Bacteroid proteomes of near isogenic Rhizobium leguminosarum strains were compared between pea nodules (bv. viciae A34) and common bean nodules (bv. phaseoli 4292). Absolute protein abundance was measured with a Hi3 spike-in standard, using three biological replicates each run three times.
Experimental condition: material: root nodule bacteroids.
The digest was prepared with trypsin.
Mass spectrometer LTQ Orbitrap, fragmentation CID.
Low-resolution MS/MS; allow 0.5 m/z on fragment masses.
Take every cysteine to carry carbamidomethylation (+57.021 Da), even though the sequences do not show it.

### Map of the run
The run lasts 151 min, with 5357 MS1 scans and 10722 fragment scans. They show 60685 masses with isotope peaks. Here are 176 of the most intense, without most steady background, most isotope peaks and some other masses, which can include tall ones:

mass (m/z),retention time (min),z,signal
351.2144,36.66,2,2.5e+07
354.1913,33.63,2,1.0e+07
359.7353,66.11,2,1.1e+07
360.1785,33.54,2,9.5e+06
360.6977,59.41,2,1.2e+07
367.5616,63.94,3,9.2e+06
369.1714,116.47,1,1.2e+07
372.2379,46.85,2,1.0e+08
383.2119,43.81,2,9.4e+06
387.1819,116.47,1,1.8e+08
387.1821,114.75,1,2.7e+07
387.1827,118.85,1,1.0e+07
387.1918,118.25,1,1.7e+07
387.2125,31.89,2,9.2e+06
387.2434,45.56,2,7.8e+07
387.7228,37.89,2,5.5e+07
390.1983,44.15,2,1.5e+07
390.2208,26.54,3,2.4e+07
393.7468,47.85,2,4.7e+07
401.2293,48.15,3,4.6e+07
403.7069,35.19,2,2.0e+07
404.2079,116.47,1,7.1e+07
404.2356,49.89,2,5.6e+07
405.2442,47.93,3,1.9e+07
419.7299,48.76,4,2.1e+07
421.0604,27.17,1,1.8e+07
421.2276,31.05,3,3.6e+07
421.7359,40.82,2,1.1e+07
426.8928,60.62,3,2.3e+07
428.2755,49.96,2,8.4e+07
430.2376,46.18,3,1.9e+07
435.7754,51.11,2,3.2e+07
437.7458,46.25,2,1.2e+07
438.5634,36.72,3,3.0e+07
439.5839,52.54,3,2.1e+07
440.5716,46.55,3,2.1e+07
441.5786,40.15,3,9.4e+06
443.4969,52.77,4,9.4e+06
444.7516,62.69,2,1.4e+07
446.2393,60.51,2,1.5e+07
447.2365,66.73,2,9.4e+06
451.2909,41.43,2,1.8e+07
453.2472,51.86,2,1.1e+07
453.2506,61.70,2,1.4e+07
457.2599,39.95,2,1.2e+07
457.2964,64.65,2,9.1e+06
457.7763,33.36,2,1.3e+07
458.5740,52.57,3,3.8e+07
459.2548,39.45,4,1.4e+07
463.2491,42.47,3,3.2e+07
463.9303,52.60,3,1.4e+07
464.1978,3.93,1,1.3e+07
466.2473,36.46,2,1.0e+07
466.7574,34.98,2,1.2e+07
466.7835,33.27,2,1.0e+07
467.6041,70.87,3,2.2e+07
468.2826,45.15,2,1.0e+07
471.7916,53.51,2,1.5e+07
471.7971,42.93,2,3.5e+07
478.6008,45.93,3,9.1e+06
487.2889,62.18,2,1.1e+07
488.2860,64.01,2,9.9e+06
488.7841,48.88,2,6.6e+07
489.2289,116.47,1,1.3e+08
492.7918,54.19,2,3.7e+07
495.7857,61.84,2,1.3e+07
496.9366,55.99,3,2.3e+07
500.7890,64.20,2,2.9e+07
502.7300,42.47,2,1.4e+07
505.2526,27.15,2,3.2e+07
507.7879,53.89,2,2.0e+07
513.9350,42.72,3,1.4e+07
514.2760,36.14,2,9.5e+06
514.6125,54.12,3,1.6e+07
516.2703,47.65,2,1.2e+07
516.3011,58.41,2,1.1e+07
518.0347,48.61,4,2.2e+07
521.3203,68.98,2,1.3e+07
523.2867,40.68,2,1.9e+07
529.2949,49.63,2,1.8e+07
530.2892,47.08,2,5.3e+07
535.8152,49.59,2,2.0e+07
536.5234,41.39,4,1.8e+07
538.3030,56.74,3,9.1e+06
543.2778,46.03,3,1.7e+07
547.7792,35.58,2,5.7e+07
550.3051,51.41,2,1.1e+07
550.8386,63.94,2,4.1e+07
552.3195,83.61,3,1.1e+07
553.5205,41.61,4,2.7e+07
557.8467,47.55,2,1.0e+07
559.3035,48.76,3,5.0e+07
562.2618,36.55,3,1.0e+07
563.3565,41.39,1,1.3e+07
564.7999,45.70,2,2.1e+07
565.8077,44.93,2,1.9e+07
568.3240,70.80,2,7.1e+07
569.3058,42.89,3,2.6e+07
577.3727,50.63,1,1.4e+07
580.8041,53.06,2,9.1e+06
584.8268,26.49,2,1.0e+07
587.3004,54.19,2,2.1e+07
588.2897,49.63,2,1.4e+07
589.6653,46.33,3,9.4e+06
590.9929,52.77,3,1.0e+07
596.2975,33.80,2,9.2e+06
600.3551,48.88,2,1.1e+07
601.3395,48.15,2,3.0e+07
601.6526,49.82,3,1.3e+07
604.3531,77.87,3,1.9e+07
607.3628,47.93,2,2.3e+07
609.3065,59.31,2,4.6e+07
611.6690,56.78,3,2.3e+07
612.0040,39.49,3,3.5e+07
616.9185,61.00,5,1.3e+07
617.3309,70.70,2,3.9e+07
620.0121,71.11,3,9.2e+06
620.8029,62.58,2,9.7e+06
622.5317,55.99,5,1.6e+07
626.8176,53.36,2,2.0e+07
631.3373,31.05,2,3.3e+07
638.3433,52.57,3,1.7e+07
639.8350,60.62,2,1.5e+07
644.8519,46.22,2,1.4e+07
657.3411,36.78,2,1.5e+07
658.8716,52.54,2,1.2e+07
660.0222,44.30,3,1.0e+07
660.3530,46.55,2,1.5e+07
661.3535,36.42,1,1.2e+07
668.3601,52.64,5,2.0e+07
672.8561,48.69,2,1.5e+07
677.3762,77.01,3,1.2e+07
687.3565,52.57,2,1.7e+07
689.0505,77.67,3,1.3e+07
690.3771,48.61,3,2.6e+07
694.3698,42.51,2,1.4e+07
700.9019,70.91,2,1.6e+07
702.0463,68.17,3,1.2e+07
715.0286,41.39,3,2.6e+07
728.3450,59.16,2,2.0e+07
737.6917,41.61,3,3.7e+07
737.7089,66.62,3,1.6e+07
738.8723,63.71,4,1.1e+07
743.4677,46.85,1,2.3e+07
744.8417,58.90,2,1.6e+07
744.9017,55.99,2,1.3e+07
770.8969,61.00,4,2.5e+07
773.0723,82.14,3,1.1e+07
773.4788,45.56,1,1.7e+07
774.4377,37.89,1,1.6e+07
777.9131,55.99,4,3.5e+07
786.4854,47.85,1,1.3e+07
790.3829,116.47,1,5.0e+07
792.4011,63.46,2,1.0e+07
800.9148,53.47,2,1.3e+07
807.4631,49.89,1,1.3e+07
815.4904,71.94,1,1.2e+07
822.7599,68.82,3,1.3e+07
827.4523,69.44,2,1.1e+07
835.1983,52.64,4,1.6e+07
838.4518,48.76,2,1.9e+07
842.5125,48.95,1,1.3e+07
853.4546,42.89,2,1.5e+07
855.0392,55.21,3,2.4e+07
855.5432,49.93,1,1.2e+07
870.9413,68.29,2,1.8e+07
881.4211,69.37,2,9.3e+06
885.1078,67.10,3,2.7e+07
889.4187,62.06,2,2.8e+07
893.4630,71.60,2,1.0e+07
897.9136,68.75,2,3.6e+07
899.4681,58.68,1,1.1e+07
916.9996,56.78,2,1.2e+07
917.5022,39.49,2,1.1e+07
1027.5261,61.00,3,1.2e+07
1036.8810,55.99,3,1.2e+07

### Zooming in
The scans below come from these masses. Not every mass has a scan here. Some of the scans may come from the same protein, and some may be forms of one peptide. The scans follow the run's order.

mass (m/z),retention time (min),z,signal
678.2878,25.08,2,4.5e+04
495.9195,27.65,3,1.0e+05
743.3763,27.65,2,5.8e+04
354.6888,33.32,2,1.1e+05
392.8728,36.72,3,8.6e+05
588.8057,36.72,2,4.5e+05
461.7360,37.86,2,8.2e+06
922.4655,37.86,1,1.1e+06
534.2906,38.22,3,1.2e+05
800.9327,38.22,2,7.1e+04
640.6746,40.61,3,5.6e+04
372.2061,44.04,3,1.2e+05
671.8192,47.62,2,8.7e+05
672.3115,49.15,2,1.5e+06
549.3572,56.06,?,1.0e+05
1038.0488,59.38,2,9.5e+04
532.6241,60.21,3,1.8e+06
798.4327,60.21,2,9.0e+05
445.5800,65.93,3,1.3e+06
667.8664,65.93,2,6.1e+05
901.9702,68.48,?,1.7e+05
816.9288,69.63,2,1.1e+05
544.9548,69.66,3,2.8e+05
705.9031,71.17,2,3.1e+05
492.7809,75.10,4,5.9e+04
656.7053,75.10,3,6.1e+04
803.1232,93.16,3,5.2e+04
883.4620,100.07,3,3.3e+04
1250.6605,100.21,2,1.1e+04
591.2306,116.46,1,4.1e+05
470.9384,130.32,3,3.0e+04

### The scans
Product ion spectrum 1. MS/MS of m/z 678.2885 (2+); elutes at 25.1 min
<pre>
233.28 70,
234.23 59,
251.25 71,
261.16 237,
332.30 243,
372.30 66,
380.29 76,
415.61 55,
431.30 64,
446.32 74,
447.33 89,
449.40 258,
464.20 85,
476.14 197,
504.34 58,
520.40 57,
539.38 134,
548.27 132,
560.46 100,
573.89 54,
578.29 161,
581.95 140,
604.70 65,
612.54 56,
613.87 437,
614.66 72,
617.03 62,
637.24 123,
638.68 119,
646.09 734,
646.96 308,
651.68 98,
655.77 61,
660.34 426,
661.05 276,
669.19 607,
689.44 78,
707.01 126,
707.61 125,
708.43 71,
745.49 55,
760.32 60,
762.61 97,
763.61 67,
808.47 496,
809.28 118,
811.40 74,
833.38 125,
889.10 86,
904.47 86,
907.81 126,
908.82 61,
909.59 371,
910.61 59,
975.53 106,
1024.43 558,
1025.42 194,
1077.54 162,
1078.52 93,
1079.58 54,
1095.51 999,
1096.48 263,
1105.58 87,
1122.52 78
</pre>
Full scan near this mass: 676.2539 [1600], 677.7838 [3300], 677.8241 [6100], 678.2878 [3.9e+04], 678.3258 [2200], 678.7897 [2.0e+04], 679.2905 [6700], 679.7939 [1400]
Fragment assignments: 449.40 is y4; 578.29 is y5 +E; 707.61 is y6 +E; 808.47 is y7 +T; 909.59 is y8 +T; 1024.43 is y9 +D; 1095.51 is y10 +A; 261.16 is b2 +ME; 332.30 is b3 +A; 447.33 is b4 +D; 548.27 is b5 +T; 1122.52 is b10; 431.30 is y4-H2O; 689.44 is y6-H2O; 1077.54 is y10-H2O; 760.32 is b7-H2O; 1105.58 is b10-NH3; 233.28 is a2; 520.40 is a5; 669.19 is precursor-H2O^2+; 708.43 is y6 iso1; 809.28 is y7 iso1; 910.61 is y8 iso1; 1025.42 is y9 iso1; 1078.52 is y10-H2O iso1; 1096.48 is y10 iso1
Plausible peptides:
1) MEADTTEESQSK 0.99

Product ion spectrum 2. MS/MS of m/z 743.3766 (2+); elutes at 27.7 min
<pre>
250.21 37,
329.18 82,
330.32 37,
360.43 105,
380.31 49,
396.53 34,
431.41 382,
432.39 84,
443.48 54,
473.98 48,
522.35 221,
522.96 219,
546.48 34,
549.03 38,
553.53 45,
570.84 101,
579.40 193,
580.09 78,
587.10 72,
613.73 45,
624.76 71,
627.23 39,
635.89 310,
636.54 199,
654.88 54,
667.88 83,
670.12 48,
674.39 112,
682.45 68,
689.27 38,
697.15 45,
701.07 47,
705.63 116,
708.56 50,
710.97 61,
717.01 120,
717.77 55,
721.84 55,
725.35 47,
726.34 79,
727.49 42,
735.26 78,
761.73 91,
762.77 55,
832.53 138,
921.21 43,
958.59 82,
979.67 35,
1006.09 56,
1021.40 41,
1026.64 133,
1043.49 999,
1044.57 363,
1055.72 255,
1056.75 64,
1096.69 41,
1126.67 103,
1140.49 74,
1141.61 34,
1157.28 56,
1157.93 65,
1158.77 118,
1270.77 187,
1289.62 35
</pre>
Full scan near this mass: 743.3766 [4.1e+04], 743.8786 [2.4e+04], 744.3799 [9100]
Fragment assignments: 360.43 is y3 +QGR; 431.41 is y4 +A; 546.48 is y5 +D; 674.39 is y6 +K; 761.73 is y7 +S; 832.53 is y8 +A; 473.98 is y9^2+ +N; 1043.49 is y10 +P; 579.40 is y11^2+ +N; 1270.77 is y12 +L; 635.89 is y12^2+; 329.18 is b3 +SQL; 443.48 is b4 +N; 725.35 is b7 +PNA; 1055.72 is b10 +SKD; 1126.67 is b11 +A; 1026.64 is y10-NH3; 708.56 is b7-NH3; 522.35 is b5-H2O or y10^2+; 432.39 is y4 iso1; 762.77 is y7 iso1; 1044.57 is y10 iso1; 1056.75 is b10 iso1
Plausible peptides:
1) SQLNPNASKDAQGR 0.99

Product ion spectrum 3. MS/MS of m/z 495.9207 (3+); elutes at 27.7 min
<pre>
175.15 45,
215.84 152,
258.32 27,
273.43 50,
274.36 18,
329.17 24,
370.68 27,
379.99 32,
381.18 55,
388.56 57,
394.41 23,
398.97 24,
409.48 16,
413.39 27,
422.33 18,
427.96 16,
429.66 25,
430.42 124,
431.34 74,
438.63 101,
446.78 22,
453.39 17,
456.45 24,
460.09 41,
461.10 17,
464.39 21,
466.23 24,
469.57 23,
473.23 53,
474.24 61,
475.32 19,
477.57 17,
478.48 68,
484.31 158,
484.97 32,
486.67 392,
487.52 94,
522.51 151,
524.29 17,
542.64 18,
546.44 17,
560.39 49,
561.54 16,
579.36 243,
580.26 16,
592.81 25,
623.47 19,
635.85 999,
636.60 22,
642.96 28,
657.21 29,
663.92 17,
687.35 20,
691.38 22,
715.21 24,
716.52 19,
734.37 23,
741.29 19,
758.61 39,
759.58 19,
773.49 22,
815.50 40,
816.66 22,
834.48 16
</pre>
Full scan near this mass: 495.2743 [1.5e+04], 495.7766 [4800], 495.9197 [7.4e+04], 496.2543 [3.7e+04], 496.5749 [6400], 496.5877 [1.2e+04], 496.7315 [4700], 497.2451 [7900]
Same neutral mass as scan 2, at another charge and at about the same time. The peaks in common include scan 2's b3, y11^2+ and y12^2+.
Fragment assignments: 175.15 is y1 +R; 522.51 is y10^2+; 579.36 is y11^2+ +N; 635.85 is y12^2+ +L; 329.17 is b3 +SQL; 215.84 is b2 or y4^2+
Plausible peptides:
1) SQLNPNASKDAQGR 0.98

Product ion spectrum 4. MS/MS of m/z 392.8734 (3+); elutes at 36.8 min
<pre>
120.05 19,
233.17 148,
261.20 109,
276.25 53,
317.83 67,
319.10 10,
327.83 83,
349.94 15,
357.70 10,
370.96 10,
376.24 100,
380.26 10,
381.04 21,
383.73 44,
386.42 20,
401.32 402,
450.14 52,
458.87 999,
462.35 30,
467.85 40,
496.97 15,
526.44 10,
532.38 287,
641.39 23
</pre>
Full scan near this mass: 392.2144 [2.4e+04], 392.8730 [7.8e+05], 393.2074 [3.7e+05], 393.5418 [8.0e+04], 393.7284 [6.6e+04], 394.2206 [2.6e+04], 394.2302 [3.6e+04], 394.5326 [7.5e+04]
Fragment assignments: 276.25 is y2 +TR; 462.35 is y4 +GE; 401.32 is y7^2+ +PNK; 458.87 is y8^2+ +D; 532.38 is y9^2+ +F; 261.20 is b2 +LF; 376.24 is b3 +D; 233.17 is a2
Plausible peptides:
1) LFDPNKGETR 0.99

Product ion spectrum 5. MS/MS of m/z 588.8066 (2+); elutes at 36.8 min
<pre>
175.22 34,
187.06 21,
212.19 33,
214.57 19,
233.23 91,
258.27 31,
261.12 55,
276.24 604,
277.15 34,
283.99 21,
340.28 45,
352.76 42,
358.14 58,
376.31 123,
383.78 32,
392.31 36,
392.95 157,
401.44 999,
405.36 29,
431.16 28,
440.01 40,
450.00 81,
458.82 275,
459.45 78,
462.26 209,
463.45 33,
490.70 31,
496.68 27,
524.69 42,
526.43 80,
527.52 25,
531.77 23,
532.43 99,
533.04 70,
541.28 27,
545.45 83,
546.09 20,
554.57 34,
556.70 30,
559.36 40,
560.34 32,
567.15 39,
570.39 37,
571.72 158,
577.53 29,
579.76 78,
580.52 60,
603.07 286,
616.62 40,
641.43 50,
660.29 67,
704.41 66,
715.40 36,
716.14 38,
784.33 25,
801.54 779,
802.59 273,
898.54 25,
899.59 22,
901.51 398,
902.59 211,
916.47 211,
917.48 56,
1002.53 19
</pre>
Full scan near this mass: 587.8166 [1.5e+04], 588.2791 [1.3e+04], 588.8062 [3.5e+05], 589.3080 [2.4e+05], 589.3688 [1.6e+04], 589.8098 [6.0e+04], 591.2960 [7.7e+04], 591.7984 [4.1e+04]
The same neutral mass as scan 4, at another charge and at about the same time. The peaks in common include scan 4's b3, y2, y4, y7^2+, y8^2+ and y9^2+.
Fragment assignments: 175.22 is y1 +R; 276.24 is y2 +T; 405.36 is y3 +E; 462.26 is y4 +G; 704.41 is y6 +NK; 352.76 is y6^2+; 801.54 is y7 +P; 401.44 is y7^2+; 916.47 is y8 +D; 458.82 is y8^2+; 532.43 is y9^2+ +F; 376.31 is b3 +LFD; 715.40 is b6 +PNK; 901.51 is b8 +GE; 1002.53 is b9 +T; 258.27 is y2-H2O; 898.54 is y8-H2O; 450.00 is y8-H2O^2+; 358.14 is b3-H2O; 570.39 is b5-NH3; 233.23 is a2; 559.36 is a5; 463.45 is y4 iso1; 802.59 is y7 iso1; 902.59 is b8 iso1; 917.48 is y8 iso1
Plausible peptides:
1) LFDPNKGETR 0.99

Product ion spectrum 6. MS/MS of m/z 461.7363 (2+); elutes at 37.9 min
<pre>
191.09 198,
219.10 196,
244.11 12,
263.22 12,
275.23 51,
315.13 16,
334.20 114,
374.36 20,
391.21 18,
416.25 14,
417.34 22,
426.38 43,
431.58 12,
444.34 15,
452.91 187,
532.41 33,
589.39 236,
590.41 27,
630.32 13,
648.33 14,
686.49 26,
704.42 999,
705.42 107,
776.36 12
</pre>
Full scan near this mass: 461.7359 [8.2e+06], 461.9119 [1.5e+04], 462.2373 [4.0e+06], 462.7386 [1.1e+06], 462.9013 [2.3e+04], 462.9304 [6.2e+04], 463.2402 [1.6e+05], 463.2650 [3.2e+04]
Fragment assignments: 275.23 is y3 +GAK; 374.36 is y4 +V; 532.41 is y6 +AS; 589.39 is y7 +G; 704.42 is y8 +D; 426.38 is y9^2+ +F; 219.10 is b2 +AF; 334.20 is b3 +D; 391.21 is b4 +G; 648.33 is b7 +ASV; 705.42 is b8 +G; 686.49 is y8-H2O; 417.34 is y9-H2O^2+; 630.32 is b7-H2O; 191.09 is a2; 452.91 is precursor-H2O^2+; 590.41 is y7 iso1
Plausible peptides:
1) AFDGASVGAK 0.99

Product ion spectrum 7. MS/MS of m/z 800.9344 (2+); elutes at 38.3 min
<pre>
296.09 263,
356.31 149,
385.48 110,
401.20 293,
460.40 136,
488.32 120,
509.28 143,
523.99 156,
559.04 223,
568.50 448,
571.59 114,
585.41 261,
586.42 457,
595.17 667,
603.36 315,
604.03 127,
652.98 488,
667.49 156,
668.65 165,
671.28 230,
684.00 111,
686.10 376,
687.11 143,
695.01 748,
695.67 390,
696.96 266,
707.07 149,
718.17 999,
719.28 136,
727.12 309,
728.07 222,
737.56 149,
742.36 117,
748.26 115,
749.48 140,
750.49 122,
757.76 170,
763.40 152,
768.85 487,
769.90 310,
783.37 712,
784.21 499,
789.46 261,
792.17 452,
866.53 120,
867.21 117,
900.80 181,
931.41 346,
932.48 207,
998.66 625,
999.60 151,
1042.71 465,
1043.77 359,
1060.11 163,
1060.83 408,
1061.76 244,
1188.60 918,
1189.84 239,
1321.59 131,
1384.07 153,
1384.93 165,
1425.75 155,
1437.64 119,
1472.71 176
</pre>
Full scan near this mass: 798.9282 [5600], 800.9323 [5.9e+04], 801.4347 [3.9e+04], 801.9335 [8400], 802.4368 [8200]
Fragment assignments: 603.36 is y5; 718.17 is y6 +D; 931.41 is y8 +NV; 1060.83 is y9 +E; 1188.60 is y10 +K; 595.17 is y10^2+; 695.01 is y12^2+ +TV; 998.66 is b9; 296.09 is b3-H2O; 866.53 is b8-NH3; 1437.64 is b13-NH3; 792.17 is precursor-H2O^2+; 719.28 is y6 iso1; 932.48 is y8 iso1; 999.60 is b9 iso1; 1061.76 is y9 iso1
Plausible peptides:
1) LVTVKENVDQQEAK 0.99

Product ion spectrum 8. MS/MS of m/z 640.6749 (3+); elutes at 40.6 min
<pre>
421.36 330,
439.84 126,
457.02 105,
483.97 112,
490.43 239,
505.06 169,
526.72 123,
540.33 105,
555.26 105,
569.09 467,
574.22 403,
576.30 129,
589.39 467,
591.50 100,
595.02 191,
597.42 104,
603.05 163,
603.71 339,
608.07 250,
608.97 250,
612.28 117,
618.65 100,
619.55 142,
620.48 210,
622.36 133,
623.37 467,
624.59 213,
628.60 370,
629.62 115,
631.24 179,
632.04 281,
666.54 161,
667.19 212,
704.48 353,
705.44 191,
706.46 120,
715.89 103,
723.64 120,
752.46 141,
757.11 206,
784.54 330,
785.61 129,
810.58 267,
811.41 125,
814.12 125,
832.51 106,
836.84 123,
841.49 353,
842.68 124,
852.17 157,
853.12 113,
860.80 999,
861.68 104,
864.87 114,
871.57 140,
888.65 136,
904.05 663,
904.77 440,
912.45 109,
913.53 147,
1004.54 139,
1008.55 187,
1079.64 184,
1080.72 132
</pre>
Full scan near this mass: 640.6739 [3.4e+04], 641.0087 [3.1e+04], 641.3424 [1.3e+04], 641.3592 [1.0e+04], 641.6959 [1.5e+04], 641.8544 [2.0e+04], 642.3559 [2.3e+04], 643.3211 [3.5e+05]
Fragment assignments: 490.43 is y4; 589.39 is y5 +V; 704.48 is y6 +D; 841.49 is y7 +H; 421.36 is y7^2+; 912.45 is y8 +A; 569.09 is y10^2+ +SH; 860.80 is y16^2+; 574.22 is y16^3+; 904.05 is y17^2+ +S; 784.54 is b8; 871.57 is b9 +S; 1008.55 is b10 +H; 505.06 is b10^2+; 1079.64 is b11 +A; 540.33 is b11^2+; 608.97 is b12^2+ +H; 666.54 is b13^2+ +D; 715.89 is b14^2+ +V; 705.44 is y6 iso1; 785.61 is b8 iso1; 842.68 is y7 iso1; 1080.72 is b11 iso1
Plausible peptides:
1) ISGAGLRESHAHDVTITR 0.99

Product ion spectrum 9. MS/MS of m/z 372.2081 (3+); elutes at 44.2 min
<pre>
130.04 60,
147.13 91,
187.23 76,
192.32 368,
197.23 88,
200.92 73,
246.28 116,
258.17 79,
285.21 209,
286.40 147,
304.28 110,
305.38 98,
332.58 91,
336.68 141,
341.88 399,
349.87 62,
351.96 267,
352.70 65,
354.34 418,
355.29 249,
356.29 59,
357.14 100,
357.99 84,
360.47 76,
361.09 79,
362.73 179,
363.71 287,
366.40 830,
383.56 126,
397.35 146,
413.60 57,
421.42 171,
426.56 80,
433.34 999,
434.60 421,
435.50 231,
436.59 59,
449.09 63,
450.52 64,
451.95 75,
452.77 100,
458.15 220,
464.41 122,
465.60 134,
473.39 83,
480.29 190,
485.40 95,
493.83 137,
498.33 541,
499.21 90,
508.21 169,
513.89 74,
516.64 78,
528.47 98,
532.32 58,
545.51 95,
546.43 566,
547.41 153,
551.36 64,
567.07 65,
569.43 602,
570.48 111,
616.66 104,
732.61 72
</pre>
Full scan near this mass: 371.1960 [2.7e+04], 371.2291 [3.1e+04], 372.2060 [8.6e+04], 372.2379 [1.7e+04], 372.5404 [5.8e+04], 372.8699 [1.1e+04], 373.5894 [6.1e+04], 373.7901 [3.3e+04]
Fragment assignments: 147.13 is y1 +K; 246.28 is y2 +V; 192.32 is y3^2+ +H; 498.33 is y4 +D; 569.43 is y5 +A; 285.21 is y5^2+; 341.88 is y6^2+ +L; 304.28 is b2 +RF; 433.34 is b3 +E; 546.43 is b4 +L; 732.61 is b6 +AD; 551.36 is y5-H2O; 366.40 is precursor-H2O^3+; 499.21 is y4 iso1; 547.41 is b4 iso1; 570.48 is y5 iso1
Plausible peptides:
1) RFELADHVK 0.99

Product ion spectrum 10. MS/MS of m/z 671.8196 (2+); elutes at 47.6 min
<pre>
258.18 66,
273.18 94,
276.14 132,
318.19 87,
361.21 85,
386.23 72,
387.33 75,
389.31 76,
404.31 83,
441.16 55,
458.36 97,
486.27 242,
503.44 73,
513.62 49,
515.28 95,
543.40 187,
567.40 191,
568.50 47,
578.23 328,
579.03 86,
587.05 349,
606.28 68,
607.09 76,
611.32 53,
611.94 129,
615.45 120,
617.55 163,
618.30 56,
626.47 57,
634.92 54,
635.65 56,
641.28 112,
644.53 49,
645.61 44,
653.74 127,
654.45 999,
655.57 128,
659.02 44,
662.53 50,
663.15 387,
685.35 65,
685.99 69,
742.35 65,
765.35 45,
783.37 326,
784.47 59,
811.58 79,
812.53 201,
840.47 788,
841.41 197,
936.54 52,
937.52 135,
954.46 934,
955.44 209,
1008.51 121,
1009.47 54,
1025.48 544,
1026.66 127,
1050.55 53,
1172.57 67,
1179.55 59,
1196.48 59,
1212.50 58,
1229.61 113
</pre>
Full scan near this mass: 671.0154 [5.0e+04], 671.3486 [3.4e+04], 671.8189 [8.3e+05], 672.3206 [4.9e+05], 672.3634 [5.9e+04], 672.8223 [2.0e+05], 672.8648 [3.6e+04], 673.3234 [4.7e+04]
Fragment assignments: 276.14 is y2 +EK; 404.31 is y3 +Q; 567.40 is y4 +Y; 654.45 is y5 +S; 783.37 is y6 +E; 840.47 is y7 +G; 954.46 is y8 +N; 1025.48 is y9 +A; 1172.57 is y10 +F; 587.05 is y10^2+; 1229.61 is y11 +G; 615.45 is y11^2+; 318.19 is b3 +IGF; 389.31 is b4 +A; 503.44 is b5 +N; 1196.48 is b11; 258.18 is y2-H2O; 386.23 is y3-H2O; 387.33 is y3-NH3; 765.35 is y6-H2O; 936.54 is y8-H2O; 937.52 is y8-NH3; 1008.51 is y9-NH3; 1212.50 is y11-NH3; 486.27 is b5-NH3; 543.40 is b6-NH3; 1050.55 is b10-NH3; 1179.55 is b11-NH3; 361.21 is a4; 663.15 is precursor-H2O^2+; 568.50 is y4 iso1; 655.57 is y5 iso1; 784.47 is y6 iso1; 841.41 is y7 iso1; 955.44 is y8 iso1; 1009.47 is y9-NH3 iso1; 1026.66 is y9 iso1
Plausible peptides:
1) IGFANGESYQEK 0.99

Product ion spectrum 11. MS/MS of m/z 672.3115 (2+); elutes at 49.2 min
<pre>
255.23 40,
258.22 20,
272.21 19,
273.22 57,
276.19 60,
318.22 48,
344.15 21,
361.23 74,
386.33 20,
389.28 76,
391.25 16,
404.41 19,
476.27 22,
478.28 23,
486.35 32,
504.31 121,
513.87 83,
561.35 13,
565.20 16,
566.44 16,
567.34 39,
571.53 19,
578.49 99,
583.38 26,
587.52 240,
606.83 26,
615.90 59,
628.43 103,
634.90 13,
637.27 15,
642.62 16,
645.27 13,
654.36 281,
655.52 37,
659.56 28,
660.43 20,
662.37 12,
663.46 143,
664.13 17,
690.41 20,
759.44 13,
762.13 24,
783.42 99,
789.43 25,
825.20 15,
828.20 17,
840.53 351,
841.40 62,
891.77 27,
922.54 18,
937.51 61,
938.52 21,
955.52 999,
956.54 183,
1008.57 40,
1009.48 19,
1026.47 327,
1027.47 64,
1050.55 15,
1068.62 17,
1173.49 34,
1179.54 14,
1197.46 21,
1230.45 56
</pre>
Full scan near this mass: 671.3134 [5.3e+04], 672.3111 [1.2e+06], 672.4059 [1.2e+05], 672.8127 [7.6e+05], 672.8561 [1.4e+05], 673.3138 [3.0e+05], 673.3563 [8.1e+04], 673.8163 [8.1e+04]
Compared with scan 10, this peptide measures about 0.98 Da heavier. Shared peaks include scan 10's b4, y2, y4, y5, y6, y7, y10^2+ and y11^2+.
Fragment assignments: 276.19 is y2 +EK; 567.34 is y4 +YQ; 654.36 is y5 +S; 783.42 is y6 +E; 840.53 is y7 +G; 955.52 is y8 +N(deam); 478.28 is y8^2+; 1026.47 is y9 +A; 513.87 is y9^2+; 1173.49 is y10 +F; 587.52 is y10^2+; 1230.45 is y11 +G; 615.90 is y11^2+; 318.22 is b3 +IGF; 389.28 is b4 +A; 504.31 is b5 +N(deam); 561.35 is b6 +G; 690.41 is b7 +E; 1197.46 is b11; 258.22 is y2-H2O; 386.33 is y3-H2O; 937.51 is y8-H2O; 1008.57 is y9-H2O; 578.49 is y10-H2O^2+; 606.83 is y11-H2O^2+; 486.35 is b5-H2O; 1050.55 is b10-H2O; 361.23 is a4; 476.27 is a5; 663.46 is precursor-H2O^2+; 655.52 is y5 iso1; 841.40 is y7 iso1; 956.54 is y8 iso1; 1027.47 is y9 iso1
Plausible peptides:
1) IGFAN(deam)GESYQEK 0.99

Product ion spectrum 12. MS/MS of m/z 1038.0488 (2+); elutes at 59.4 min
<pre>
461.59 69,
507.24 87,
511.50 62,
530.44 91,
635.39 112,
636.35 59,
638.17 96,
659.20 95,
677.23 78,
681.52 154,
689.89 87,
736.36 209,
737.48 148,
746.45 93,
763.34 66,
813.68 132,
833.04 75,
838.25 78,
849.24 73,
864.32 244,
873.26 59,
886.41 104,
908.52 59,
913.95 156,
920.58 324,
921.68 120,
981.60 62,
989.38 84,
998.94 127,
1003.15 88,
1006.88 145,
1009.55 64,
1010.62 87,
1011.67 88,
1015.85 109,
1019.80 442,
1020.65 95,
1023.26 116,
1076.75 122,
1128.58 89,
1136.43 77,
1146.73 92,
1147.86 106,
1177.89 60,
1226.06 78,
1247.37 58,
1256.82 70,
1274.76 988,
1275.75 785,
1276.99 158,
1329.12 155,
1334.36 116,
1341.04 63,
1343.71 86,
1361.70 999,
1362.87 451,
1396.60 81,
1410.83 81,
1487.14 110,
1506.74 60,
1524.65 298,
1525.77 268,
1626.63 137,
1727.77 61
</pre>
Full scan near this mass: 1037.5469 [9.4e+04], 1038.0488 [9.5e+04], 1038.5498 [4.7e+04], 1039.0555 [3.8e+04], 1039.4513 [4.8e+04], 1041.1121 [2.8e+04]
Fragment assignments: 635.39 is y6; 736.36 is y7 +T; 920.58 is y9 +AI; 1019.80 is y10 +V; 1076.75 is y11 +G; 1177.89 is y12 +T; 1274.76 is y13 +P; 638.17 is y13^2+; 1361.70 is y14 +S; 681.52 is y14^2+; 1524.65 is y15 +Y; 763.34 is y15^2+; 813.68 is y16^2+ +T; 864.32 is y17^2+ +T; 1256.82 is y13-H2O; 1343.71 is y14-H2O; 1506.74 is y15-H2O; 981.60 is b9-NH3; 1136.43 is b11-H2O; 636.35 is y6 iso1; 921.68 is y9 iso1; 1020.65 is y10 iso1; 1275.75 is y13 iso1; 1362.87 is y14 iso1; 1525.77 is y15 iso1
Plausible peptides:
1) FTVTTYSPTGVAITSSGTRK at M+1 0.99

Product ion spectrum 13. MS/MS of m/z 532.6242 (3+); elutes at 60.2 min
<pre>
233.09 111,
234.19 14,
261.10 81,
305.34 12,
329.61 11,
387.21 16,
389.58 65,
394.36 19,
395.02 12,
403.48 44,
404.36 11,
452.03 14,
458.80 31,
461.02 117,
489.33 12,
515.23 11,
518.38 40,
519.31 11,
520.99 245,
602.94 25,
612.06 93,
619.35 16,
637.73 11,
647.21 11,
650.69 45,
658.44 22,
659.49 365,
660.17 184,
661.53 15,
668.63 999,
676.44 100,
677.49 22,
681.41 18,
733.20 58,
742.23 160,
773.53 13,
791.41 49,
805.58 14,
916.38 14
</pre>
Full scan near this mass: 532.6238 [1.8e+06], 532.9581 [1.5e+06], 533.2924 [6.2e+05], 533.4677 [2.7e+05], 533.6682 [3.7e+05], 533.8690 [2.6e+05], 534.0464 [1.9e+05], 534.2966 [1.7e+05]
Fragment assignments: 518.38 is y5; 676.44 is y7 +GT; 791.41 is y8 +D; 612.06 is y11^2+ +RQF; 668.63 is y12^2+ +L; 742.23 is y13^2+ +F; 261.10 is b2 +LF; 658.44 is b5 +LRQ; 403.48 is b6^2+ +F; 461.02 is b7^2+ +D; 602.94 is y11-H2O^2+; 659.49 is y12-H2O^2+; 233.09 is a2; 519.31 is y5 iso1; 677.49 is y7 iso1
Plausible peptides:
1) LFLRQFDGTNVSAK 0.99

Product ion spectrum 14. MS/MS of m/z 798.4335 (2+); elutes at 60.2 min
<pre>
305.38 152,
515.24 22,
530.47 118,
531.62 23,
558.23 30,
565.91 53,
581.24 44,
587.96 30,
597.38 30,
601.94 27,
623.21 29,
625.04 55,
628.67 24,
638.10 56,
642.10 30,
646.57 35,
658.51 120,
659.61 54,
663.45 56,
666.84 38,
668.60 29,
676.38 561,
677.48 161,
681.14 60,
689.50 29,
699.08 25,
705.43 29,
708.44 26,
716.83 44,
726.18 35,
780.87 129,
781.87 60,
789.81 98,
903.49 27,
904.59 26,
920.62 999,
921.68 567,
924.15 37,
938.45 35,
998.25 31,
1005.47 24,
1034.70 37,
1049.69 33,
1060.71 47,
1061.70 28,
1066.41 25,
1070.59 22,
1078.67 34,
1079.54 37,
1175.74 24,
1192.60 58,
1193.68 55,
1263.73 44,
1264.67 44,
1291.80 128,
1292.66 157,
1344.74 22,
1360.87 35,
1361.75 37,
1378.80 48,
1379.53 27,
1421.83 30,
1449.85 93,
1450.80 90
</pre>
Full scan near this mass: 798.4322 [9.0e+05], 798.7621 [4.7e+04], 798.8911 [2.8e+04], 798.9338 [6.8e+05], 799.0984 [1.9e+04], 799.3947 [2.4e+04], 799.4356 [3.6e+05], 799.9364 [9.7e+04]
Same neutral mass as scan 13, in a different charge state and at about the same time. Shared peaks include that scan's b5, y7 and y12^2+.
Fragment assignments: 305.38 is y3 +SAK; 676.38 is y7; 938.45 is y9 +FD; 668.60 is y12^2+ +LRQ; 530.47 is b4; 658.51 is b5 +Q; 920.62 is b7 +FD; 1078.67 is b9 +GT; 1192.60 is b10 +N; 1291.80 is b11 +V; 1378.80 is b12 +S; 1449.85 is b13 +A; 903.49 is b7-NH3; 1060.71 is b9-H2O; 1175.74 is b10-NH3; 1360.87 is b12-H2O; 1361.75 is b12-NH3; 1421.83 is a13; 789.81 is precursor-H2O^2+; 531.62 is b4 iso1; 659.61 is b5 iso1; 677.48 is y7 iso1; 921.68 is b7 iso1; 1193.68 is b10 iso1; 1450.80 is b13 iso1
Plausible peptides:
1) LFLRQFDGTNVSAK 0.99

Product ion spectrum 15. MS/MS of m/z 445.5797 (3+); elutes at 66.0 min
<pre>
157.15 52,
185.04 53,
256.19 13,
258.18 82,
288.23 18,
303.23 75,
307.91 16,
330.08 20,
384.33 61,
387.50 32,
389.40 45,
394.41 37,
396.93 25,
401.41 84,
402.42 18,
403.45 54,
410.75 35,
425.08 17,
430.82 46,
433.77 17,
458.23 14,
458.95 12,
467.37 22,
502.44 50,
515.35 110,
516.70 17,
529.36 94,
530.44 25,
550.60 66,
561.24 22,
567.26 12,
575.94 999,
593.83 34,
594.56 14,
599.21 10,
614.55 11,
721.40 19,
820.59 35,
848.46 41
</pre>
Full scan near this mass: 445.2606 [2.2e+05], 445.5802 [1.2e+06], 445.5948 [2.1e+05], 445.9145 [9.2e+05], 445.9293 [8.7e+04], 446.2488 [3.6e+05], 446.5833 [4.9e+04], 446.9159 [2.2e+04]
Fragment assignments: 303.23 is y2 +QR; 515.35 is y4 +PD; 258.18 is y4^2+; 502.44 is y8^2+; 575.94 is y9^2+ +F; 185.04 is b2 +AI; 820.59 is b7; 410.75 is b7^2+
Plausible peptides:
1) AIFNFKVPDQR 0.90

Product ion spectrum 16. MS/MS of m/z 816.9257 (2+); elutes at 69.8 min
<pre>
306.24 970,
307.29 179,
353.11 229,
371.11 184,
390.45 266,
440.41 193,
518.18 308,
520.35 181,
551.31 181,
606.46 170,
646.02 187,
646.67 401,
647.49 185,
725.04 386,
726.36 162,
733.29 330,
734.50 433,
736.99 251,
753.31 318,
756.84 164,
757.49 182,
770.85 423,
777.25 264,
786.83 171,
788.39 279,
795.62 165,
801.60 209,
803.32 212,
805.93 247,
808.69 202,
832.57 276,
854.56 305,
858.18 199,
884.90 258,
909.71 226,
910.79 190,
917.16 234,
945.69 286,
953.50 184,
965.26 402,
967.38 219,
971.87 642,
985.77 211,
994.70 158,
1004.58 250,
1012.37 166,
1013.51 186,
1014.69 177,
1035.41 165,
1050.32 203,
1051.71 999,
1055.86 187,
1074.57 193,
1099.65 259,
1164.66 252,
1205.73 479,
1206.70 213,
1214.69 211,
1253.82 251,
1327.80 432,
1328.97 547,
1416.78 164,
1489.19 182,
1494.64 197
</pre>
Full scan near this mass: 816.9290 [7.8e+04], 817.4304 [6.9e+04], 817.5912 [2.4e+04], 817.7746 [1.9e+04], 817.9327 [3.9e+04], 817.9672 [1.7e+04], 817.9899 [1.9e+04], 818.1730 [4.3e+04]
Fragment assignments: 306.24 is y2 +MR; 518.18 is y4 +PD; 646.67 is y5 +K; 733.29 is y6 +S; 832.57 is y7 +V; 945.69 is y8 +I; 1074.57 is y9 +E; 1205.73 is y10 +M; 801.60 is b8; 1327.80 is b13; 647.49 is y5 iso1; 1206.70 is y10 iso1
Plausible peptides:
1) SGVALMEIVSKPDMR 0.98

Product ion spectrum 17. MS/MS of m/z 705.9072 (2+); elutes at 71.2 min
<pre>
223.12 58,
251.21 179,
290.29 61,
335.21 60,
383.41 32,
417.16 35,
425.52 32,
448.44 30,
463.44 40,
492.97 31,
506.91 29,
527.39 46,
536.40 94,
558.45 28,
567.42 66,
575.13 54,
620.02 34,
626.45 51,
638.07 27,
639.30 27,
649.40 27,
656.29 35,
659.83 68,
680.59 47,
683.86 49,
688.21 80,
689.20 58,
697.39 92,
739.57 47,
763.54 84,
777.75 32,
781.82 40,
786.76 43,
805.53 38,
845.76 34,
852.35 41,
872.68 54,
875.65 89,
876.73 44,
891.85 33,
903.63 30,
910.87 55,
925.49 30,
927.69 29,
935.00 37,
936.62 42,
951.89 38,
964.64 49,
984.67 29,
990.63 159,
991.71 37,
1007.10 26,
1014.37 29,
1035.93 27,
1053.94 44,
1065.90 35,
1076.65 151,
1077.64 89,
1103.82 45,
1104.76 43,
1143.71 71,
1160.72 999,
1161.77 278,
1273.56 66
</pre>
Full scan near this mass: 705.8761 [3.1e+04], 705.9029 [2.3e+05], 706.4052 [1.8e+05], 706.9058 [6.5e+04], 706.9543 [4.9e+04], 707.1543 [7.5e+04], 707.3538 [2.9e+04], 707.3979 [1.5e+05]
Fragment assignments: 335.21 is y3 +STK; 448.44 is y4 +I; 875.65 is y8; 990.63 is y9 +D; 1103.82 is y10 +I; 1160.72 is y11 +G; 251.21 is b2 +HI; 536.40 is b5 +GID; 649.40 is b6 +I; 763.54 is b7 +N; 1076.65 is b10 +SLI; 1143.71 is y11-NH3; 290.29 is b3-H2O; 223.12 is a2; 876.73 is y8 iso1; 991.71 is y9 iso1; 1077.64 is b10 iso1; 1161.77 is y11 iso1
Plausible peptides:
1) HIGIDINSLISTK 0.50
2) HIGIDINSIISTK 0.50

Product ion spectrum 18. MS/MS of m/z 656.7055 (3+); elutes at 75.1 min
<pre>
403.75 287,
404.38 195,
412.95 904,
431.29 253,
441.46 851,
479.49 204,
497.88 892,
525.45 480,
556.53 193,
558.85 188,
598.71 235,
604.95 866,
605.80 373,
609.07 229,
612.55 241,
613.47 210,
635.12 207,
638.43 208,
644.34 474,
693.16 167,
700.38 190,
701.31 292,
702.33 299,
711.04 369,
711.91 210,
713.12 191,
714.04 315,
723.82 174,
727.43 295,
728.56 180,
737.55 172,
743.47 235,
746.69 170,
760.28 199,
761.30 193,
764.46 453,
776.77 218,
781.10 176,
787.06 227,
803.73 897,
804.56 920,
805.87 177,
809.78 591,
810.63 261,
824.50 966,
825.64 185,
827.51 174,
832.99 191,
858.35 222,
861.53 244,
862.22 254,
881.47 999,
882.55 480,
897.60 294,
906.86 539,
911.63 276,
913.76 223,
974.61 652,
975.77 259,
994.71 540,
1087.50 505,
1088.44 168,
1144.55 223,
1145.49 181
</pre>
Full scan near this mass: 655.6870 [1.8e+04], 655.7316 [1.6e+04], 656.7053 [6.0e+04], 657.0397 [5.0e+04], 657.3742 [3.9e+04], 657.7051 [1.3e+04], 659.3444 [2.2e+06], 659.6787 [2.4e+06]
Fragment assignments: 525.45 is y5; 727.43 is y7 +DS; 824.50 is y8 +P; 412.95 is y8^2+; 881.47 is y9 +G; 441.46 is y9^2+; 994.71 is y10 +L; 497.88 is y10^2+; 764.46 is b6; 431.29 is b7^2+ +P; 974.61 is b8 +I; 612.55 is b11-H2O^2+ or y6; 861.53 is b7 or y16^2+; 728.56 is y7 iso1; 825.64 is y8 iso1; 882.55 is y9 iso1; 975.77 is b8 iso1
Plausible peptides:
1) FVLKEFPILGPDSVAAHK 0.99

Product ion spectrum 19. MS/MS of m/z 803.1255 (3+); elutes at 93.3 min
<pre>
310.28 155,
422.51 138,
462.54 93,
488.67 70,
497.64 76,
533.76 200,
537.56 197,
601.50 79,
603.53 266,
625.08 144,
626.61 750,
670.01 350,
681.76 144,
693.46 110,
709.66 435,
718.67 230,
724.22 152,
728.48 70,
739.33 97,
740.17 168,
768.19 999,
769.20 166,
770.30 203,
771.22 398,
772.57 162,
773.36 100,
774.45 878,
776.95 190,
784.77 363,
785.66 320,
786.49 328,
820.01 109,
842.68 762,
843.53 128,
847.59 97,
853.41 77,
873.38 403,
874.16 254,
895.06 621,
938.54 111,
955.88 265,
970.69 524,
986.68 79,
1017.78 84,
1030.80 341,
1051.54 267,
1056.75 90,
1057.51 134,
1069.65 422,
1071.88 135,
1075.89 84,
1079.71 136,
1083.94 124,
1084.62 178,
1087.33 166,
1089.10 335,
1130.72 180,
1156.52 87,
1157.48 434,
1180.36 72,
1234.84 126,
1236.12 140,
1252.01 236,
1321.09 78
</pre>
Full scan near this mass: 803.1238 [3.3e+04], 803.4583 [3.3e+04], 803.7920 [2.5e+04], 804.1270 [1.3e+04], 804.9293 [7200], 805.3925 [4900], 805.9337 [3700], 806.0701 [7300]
Fragment assignments: 488.67 is y4; 601.50 is y5 +I; 842.68 is y8 +GAI; 955.88 is y9 +L; 1083.94 is y10 +Q; 1252.01 is y12 +PA; 626.61 is y12^2+; 670.01 is y13^2+ +S; 768.19 is y15^2+ +PV; 772.57 is b7; 873.38 is b8 +T; 970.69 is b9 +P; 1069.65 is b10 +V; 1156.52 is b11 +S; 847.59 is b17^2+; 1321.09 is y13-H2O; 843.53 is y8 iso1
Plausible peptides:
1) TGKDIEQTPVSPAQLGAIIDLIK 0.99

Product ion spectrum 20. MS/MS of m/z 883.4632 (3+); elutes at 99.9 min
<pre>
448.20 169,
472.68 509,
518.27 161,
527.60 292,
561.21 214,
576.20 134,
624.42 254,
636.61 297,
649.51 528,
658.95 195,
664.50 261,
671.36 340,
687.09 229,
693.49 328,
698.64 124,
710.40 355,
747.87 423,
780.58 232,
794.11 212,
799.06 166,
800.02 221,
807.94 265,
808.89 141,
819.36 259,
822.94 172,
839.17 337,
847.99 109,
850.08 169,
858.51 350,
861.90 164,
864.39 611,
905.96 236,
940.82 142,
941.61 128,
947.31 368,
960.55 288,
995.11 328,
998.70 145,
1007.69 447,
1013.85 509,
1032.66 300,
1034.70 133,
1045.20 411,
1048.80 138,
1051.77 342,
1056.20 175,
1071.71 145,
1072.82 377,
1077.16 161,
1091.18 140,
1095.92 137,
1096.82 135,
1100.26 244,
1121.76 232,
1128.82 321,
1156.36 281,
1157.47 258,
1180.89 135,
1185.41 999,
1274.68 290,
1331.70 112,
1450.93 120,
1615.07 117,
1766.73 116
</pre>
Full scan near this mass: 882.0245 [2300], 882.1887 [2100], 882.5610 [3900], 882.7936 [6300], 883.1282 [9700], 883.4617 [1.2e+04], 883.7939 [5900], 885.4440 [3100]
Fragment assignments: 448.20 is y4; 561.21 is y5 +L; 1032.66 is y10; 687.09 is y14^2+; 794.11 is y16^2+ +TI; 998.70 is y20^2+; 864.39 is b8; 1274.68 is b12; 1331.70 is b13 +G; 807.94 is b16^2+ +PDA; 858.51 is b17^2+ +T; 1100.26 is b22^2+; 1128.82 is b23^2+ +G; 1185.41 is b24^2+ +L; 799.06 is b16-H2O^2+; 905.96 is b18-H2O^2+; 1034.70 is b21-H2O^2+; 1091.18 is b22-H2O^2+
Plausible peptides:
1) FESGMVVNPVTIGPDATLADALGLMK at M+2 0.90

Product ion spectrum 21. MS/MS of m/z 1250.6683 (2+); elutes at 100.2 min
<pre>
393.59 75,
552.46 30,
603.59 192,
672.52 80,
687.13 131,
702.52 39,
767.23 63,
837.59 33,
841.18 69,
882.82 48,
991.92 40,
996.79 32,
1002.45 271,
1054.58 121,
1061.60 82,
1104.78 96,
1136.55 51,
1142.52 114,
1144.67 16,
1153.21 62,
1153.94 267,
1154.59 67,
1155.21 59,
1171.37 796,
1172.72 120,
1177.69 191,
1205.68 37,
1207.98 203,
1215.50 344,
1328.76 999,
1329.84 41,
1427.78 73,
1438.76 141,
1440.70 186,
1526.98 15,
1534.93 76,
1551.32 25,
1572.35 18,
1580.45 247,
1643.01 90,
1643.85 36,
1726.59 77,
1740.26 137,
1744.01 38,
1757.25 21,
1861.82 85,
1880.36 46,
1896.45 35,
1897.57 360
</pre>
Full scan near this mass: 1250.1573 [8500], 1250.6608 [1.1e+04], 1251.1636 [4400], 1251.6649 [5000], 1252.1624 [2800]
Fragment assignments: no assignments
Plausible peptides: not identified

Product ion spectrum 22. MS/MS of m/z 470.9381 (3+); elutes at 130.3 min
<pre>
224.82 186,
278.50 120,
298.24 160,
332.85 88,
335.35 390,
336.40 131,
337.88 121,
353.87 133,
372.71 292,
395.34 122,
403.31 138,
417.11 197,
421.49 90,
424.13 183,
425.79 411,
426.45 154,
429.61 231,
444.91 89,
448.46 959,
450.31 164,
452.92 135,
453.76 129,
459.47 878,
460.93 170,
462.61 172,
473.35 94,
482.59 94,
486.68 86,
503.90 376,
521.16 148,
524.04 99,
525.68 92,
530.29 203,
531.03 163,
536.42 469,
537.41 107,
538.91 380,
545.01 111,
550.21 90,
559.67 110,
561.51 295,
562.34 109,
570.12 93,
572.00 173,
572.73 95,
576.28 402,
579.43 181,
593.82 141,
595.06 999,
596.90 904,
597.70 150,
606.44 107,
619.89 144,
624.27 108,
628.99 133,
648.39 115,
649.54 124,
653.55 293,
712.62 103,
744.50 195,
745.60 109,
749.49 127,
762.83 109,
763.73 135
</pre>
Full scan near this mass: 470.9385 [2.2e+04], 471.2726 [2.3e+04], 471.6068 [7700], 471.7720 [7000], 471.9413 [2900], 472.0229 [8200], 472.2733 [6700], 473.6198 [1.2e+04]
Fragment assignments: 335.35 is y3 +STK; 448.46 is y4 +I; 561.51 is y5 +L; 648.39 is y6 +S; 421.49 is b4; 536.42 is b5 +D; 649.54 is b6 +I; 425.79 is b8^2+ +NS; 482.59 is b9^2+ +L; 538.91 is b10^2+ +I; 537.41 is b5 iso1; 562.34 is y5 iso1
Plausible peptides:
1) HIGIDINSLISTK 0.50
2) HIGIDINSIISTK 0.50

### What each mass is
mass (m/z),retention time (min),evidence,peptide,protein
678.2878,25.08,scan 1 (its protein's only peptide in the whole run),MEADTTEESQSK,PAP2 family protein (A0A2Z4YWD0) (rests on one peptide)
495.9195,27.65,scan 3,SQLNPNASKDAQGR,guaB
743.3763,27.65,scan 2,SQLNPNASKDAQGR,guaB
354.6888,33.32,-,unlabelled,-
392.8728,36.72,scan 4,LFDPNKGETR,gatB
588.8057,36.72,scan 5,LFDPNKGETR,gatB
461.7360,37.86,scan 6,AFDGASVGAK,Autoaggregation protein (A0A444IDE6)
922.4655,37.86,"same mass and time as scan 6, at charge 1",AFDGASVGAK,Autoaggregation protein (A0A444IDE6)
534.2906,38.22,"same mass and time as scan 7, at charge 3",LVTVKENVDQQEAK,guaB
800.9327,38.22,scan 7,LVTVKENVDQQEAK,guaB
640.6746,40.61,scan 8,ISGAGLRESHAHDVTITR,guaB
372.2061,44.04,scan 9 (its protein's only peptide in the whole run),RFELADHVK,Hsp20 family protein (A0A444IHH1) (rests on one peptide)
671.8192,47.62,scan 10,IGFANGESYQEK,Autoaggregation protein (A0A444IDE6)
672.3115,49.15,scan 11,IGFAN(deam)GESYQEK,Autoaggregation protein (A0A444IDE6)
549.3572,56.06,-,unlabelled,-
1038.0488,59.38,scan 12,FTVTTYSPTGVAITSSGTRK at M+1,Uncharacterized protein (V7B117)
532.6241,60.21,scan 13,LFLRQFDGTNVSAK,Autoaggregation protein (A0A444IDE6)
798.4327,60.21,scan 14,LFLRQFDGTNVSAK,Autoaggregation protein (A0A444IDE6)
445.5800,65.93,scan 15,AIFNFKVPDQR,Uncharacterized protein (V7B117)
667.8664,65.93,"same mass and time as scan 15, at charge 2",AIFNFKVPDQR,Uncharacterized protein (V7B117)
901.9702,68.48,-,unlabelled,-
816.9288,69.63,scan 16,SGVALMEIVSKPDMR,gatB
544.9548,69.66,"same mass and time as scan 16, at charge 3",SGVALMEIVSKPDMR,gatB
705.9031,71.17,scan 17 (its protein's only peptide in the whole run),HIGIDINSLISTK (I or L uncertain),Non-seed lectin (P16270) (or a close relative) (rests on one peptide)
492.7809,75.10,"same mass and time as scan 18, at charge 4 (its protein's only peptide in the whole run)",FVLKEFPILGPDSVAAHK,Protein-disulfide isomerase (A0AAE2MJK6) (rests on one peptide)
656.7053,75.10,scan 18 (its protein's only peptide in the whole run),FVLKEFPILGPDSVAAHK,Protein-disulfide isomerase (A0AAE2MJK6) (rests on one peptide)
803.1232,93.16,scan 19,TGKDIEQTPVSPAQLGAIIDLIK,gatB
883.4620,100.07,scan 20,FESGMVVNPVTIGPDATLADALGLMK at M+2,guaB
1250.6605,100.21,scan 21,unlabelled,-
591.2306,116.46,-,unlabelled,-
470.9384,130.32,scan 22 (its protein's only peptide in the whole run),HIGIDINSLISTK (I or L uncertain),Non-seed lectin (P16270) (or a close relative) (rests on one peptide)

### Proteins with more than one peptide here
- Scans 2, 3, 7, 8 and 20: 4 peptides of Inosine-5'-monophosphate dehydrogenase (guaB, A0A154IG25). These scans cover residues 94-119, 163-176, 208-221 and 467-484 of its 494 residues.
- Scans 4, 5, 16 and 19: 3 peptides of Aspartyl/glutamyl-tRNA(Asn/Gln) amidotransferase subunit B (gatB, B5ZMJ6). These scans cover residues 171-185, 273-282 and 380-402 of its 500 residues.
- Scans 6, 10, 11, 13 and 14: 3 peptides of Autoaggregation protein (EHI47_01105, A0A444IDE6). These scans cover residues 39-48, 82-93 and 153-166 of its 237 residues.
- Scans 12 and 15: 2 peptides of Uncharacterized protein (PHAVU_008G043800g, V7B117, Phaseolus vulgaris). These scans cover residues 29-48 and 92-102 of its 276 residues.